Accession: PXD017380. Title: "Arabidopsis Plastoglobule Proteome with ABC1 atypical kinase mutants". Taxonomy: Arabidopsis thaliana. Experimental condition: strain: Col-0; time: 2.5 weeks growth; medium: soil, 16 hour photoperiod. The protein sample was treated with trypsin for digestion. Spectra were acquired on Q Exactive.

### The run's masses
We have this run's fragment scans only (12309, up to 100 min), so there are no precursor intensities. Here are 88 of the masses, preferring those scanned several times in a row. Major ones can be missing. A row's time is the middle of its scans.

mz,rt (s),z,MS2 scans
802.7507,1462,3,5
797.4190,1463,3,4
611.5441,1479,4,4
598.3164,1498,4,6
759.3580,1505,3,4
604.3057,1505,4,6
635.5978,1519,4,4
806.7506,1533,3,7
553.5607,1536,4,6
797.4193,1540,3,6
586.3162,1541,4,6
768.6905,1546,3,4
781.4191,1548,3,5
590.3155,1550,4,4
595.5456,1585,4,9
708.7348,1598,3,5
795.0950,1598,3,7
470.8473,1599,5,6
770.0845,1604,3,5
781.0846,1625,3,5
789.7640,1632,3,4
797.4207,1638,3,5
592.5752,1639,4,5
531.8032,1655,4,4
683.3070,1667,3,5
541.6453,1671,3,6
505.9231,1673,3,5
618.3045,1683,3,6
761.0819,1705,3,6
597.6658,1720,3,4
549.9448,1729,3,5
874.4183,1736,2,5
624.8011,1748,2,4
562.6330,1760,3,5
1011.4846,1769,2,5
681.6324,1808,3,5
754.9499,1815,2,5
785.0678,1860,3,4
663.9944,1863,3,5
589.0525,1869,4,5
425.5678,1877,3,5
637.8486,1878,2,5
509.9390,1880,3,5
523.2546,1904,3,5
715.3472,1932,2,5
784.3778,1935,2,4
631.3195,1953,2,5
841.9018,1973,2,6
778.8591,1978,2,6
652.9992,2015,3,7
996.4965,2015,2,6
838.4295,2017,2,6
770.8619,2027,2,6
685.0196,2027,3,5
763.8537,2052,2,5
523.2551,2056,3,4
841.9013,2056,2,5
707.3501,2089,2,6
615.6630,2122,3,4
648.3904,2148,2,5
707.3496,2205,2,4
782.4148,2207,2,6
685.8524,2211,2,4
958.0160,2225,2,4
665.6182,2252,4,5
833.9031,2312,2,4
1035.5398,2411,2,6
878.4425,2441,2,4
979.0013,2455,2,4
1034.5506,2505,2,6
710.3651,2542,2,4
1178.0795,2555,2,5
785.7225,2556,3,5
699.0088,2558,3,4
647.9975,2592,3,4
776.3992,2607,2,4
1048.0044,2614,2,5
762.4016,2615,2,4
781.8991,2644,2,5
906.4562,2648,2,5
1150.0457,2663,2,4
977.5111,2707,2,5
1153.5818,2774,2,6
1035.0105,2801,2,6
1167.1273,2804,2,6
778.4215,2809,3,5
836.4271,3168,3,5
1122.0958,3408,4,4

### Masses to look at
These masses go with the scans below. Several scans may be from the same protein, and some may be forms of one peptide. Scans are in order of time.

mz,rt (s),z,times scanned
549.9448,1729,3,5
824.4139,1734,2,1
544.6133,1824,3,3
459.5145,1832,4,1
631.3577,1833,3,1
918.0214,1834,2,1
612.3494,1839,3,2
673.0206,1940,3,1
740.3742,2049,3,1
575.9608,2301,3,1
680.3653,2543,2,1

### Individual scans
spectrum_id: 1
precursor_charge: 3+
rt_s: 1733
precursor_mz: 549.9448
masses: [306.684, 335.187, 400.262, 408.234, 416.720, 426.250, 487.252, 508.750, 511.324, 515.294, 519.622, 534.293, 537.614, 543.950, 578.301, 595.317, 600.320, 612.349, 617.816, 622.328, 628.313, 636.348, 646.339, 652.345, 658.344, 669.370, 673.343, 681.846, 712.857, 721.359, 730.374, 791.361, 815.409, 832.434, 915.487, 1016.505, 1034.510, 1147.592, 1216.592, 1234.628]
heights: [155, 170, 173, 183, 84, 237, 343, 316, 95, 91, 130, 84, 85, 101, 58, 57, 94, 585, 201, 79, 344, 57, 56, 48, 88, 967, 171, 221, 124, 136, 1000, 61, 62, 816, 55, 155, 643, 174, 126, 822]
Sequence: STPQSIW(ox)YGPDRPK [good]
From: Chlorophyll a-b binding protein 2.2, chloroplastic (LHCB2.2, Q9S7J7) (or a close relative)
What each peak is: 730.374 y12^2+; 669.370 y6; 1234.628 y10; 832.434 y7; 1034.510 y8; 612.349 y5; 628.313 internal PQSIW(ox); 487.252 y12^3+; 508.750 y8-H2O^2+; 681.846 y11^2+; 617.816 y10^2+; 1147.592 y9; 335.187 y6^2+; 1016.505 y8-H2O; 721.359 y12-H2O^2+; 515.294 y4; 416.720 y7^2+; 815.409 y7-NH3; 595.317 y5-NH3; 652.345 y6-NH3

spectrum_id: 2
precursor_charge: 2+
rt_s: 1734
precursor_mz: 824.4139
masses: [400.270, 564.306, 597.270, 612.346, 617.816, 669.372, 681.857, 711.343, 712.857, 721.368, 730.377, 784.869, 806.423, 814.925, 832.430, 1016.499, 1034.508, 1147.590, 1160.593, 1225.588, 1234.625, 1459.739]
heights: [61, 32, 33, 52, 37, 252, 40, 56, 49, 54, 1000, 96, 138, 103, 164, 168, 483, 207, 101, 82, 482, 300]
Same neutral mass as scan 1, in a different charge state and at about the same time. Shared peaks include that scan's y6, y7, y8, y9, y10, y10^2+, y11^2+ and y12^2+.
Sequence: STPQSIW(ox)YGPDRPK [good]
From: Chlorophyll a-b binding protein 2.2, chloroplastic (LHCB2.2, Q9S7J7) (or a close relative)
What each peak is: 730.377 y12^2+; 1034.508 y8; 1234.625 y10; 1459.739 y12; 669.372 y6; 1147.590 y9; 1016.499 y8-H2O; 832.430 y7; 400.270 y3; 721.368 y12-H2O^2+; 612.346 y5; 681.857 y11^2+; 617.816 y10^2+

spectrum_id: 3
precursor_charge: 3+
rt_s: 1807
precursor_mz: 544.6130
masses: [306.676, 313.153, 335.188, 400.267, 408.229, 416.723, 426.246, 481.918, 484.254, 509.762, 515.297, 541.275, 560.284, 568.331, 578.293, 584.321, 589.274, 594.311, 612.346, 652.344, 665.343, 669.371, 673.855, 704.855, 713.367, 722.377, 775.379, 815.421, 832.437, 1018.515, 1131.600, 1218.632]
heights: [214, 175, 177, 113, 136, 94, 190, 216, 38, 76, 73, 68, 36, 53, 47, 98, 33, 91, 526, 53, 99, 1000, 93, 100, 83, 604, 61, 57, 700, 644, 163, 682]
Against scan 1, this peptide measures about 16.00 Da lighter. Recurring here: scan 1's y4, y5, y6, y6^2+, y7 and y7^2+. Moved by the same mass, divided by the ion's charge: that scan's y8 to 1018.515, y9 to 1131.600, y10 to 1218.632, y11^2+ to 673.855, y12^2+ to 722.377.
Sequence: STPQSIWYGPDRPK [firm]
From: Chlorophyll a-b binding protein 2.2, chloroplastic (LHCB2.2, Q9S7J7) (or a close relative)
What each peak is: 669.371 y6; 832.437 y7; 1218.632 y10; 1018.515 y8; 722.377 y12^2+; 612.346 y5; 481.918 y12^3+; 306.676 y5^2+; 335.188 y6^2+; 313.153 internal PQS; 1131.600 y9; 400.267 y3; 665.343 y11-NH3^2+; 416.723 y7^2+; 673.855 y11^2+; 713.367 y12-H2O^2+; 509.762 y8^2+; 515.297 y4; 775.379 internal PQSIWY; 652.344 y6-NH3

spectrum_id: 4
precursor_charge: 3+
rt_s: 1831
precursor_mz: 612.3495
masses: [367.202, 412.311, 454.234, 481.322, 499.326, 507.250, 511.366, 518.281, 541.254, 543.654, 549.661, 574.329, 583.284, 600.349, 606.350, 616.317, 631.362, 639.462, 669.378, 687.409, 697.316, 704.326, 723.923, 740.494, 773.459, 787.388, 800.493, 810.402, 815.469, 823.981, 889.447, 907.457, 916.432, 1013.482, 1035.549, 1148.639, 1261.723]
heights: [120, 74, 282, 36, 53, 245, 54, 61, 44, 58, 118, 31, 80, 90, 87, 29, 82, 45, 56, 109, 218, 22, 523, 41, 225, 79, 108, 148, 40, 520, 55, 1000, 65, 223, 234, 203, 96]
Sequence: STTVGKLLKPLNSEYGK [firm]
From: Photosystem II reaction center protein H (psbH, P56780)
What each peak is: 907.457 y8; 723.923 y13^2+; 823.981 y15^2+; 454.234 y8^2+; 1035.549 y9; 773.459 y14^2+; 697.316 y6; 1148.639 y10; 810.402 y7; 367.202 y3; 549.661 y15^3+; 687.409 b7; 800.493 b8; 1261.723 y11; 606.350 parent-H2O^3+; 631.362 y11^2+; 583.284 y5; 518.281 y9^2+; 889.447 y8-H2O; 815.469 y15-NH3^2+; 574.329 b6; 704.326 internal PLNSEY

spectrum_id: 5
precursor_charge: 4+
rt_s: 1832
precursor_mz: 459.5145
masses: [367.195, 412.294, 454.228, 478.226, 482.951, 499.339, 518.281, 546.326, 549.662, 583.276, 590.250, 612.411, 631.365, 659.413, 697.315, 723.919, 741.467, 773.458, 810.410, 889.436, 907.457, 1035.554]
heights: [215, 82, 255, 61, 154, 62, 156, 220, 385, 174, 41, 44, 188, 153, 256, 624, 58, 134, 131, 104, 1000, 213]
Same neutral mass as scan 4, at another charge and at about the same time. The peaks in common include scan 4's y8, y8^2+, y9, y9^2+, y11^2+, y13^2+, y14^2+ and y15^3+.
Sequence: STTVGKLLKPLNSEYGK [firm]
From: Photosystem II reaction center protein H (psbH, P56780)
What each peak is: 907.457 y8; 723.919 y13^2+; 549.662 y15^3+; 697.315 y6; 454.228 y8^2+; 1035.554 y9; 631.365 y11^2+; 583.276 y5; 518.281 y9^2+; 482.951 y13^3+; 773.458 y14^2+; 810.410 y7; 412.294 internal GKLL

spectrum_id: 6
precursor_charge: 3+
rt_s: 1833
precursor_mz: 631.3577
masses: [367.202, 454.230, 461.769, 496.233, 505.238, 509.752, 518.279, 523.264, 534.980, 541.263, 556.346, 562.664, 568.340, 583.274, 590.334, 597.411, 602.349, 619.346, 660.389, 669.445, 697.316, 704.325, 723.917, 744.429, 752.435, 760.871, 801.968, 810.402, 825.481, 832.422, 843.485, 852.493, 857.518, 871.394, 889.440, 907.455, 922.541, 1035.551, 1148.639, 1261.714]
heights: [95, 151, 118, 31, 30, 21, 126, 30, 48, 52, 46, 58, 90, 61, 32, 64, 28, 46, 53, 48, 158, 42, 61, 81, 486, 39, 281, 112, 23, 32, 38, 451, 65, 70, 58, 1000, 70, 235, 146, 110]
Compared with scan 5, the neutral mass is about 57.02 Da heavier. Shared peaks include scan 5's y5, y6, y7, y8, y8^2+, y9 and y9^2+. Moved by the same mass, divided by the ion's charge: scan 5's y13^2+ to 752.435, y14^2+ to 801.968.
Sequence: STTVGK(cam)LLKPLNSEYGK [good]
From: Photosystem II reaction center protein H (psbH, P56780)
What each peak is: 907.455 y8; 752.435 y13^2+; 852.493 y15^2+; 801.968 y14^2+; 1035.551 y9; 697.316 y6; 454.230 y8^2+; 1148.639 y10; 518.279 y9^2+; 810.402 y7; 1261.714 y11; 367.202 y3; 744.429 b7; 857.518 b8; 723.917 y12^2+; 583.274 y5; 889.440 y8-H2O; 541.263 internal PLNSE; 534.980 y14^3+; 704.325 internal PLNSEY; 843.485 y15-H2O^2+; 602.349 y16^3+

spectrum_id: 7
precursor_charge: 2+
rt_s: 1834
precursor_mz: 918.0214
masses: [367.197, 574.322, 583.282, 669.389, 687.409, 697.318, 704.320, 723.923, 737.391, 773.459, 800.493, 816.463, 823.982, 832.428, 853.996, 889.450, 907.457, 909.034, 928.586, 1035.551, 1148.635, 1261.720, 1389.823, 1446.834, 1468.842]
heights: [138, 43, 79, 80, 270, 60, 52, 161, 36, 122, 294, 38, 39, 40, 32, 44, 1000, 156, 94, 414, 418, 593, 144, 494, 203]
Same neutral mass as scan 5, in a different charge state and at about the same time. The peaks in common include scan 5's y6, y8, y9, y13^2+ and y14^2+.
Sequence: STTVGKLLKPLNSEYGK [firm]
From: Photosystem II reaction center protein H (psbH, P56780)
What each peak is: 907.457 y8; 1261.720 y11; 1446.834 y13; 1148.635 y10; 1035.551 y9; 800.493 b8; 687.409 b7; 1468.842 b14; 723.923 y13^2+; 1389.823 y12; 367.197 y3; 773.459 y14^2+; 928.586 b9; 669.389 b7-H2O; 697.318 y6; 889.450 y8-H2O; 574.322 b6; 823.982 y15^2+; 816.463 b15^2+

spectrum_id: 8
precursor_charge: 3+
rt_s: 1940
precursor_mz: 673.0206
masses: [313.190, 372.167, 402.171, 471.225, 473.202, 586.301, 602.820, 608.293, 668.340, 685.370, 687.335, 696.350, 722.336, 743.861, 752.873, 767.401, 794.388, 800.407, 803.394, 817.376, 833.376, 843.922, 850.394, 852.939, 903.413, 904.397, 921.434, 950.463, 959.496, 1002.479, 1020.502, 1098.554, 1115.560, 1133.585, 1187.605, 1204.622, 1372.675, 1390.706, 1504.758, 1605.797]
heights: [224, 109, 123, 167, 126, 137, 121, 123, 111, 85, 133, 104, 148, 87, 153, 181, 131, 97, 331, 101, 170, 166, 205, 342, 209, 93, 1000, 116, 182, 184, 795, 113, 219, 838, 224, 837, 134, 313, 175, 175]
Sequence: no confident match

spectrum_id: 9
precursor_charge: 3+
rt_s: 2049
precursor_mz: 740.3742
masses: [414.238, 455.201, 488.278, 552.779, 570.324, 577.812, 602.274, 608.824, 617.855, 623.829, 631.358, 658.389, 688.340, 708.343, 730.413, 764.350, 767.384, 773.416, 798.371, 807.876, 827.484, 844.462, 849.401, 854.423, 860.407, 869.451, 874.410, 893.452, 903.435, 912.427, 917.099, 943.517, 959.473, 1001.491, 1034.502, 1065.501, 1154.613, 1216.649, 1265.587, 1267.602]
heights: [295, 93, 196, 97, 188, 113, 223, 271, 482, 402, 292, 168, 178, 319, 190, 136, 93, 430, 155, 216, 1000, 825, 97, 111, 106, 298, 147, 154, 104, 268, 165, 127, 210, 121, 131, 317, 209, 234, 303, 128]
Sequence: STLSM(ox)QK(cam)TDPNVADAVAELR [tentative]
From: Photosystem II repair protein PSB27-H1, chloroplastic (PSB27-1, Q9LR64), if the peptide is right
What each peak is: 844.462 y8; 773.416 y7; 1065.501 b9; 807.876 b15-H2O^2+; 959.473 y17^2+; 1154.613 y11; 488.278 y4; 570.324 y5-NH3; 688.340 b12^2+; 658.389 y6; 943.517 y9; 1001.491 b9-CH4SO; 577.812 y11^2+; 849.401 b7

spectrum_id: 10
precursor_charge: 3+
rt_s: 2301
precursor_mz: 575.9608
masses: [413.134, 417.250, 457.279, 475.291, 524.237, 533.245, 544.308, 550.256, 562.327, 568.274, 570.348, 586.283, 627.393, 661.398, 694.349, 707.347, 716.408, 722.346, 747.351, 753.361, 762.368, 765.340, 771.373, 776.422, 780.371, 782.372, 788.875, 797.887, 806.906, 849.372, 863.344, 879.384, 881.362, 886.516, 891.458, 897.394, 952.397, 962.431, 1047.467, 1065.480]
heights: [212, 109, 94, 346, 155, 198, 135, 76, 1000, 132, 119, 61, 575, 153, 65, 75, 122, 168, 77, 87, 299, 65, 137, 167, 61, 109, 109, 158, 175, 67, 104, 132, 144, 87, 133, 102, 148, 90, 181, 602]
Sequence: unidentified

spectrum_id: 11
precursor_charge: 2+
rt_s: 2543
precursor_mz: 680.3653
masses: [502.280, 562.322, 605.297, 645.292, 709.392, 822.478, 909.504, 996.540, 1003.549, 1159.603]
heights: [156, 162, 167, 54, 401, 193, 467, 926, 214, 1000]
Sequence: SLYSSLFNSITK [firm]
From: PsbQ-like protein 3, chloroplastic (PQL3, Q2V4B2)
What each peak is: 1159.603 y10; 996.540 y9; 909.504 y8; 709.392 y6; 822.478 y7; 562.322 y5

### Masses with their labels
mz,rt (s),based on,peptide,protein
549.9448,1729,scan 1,STPQSIW(ox)YGPDRPK,LHCB2.2 (or a close relative)
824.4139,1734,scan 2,STPQSIW(ox)YGPDRPK,LHCB2.2 (or a close relative)
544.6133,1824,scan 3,STPQSIWYGPDRPK,LHCB2.2 (or a close relative)
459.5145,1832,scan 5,STTVGKLLKPLNSEYGK,psbH
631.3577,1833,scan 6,STTVGK(cam)LLKPLNSEYGK,psbH
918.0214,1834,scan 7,STTVGKLLKPLNSEYGK,psbH
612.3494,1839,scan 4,STTVGKLLKPLNSEYGK,psbH
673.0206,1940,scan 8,unknown,-
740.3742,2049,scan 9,STLSM(ox)QK(cam)TDPNVADAVAELR (only a guess),"PSB27-1, if the peptide is right"
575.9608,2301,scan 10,unknown,-
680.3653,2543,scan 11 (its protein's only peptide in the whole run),SLYSSLFNSITK,PQL3 (rests on one peptide)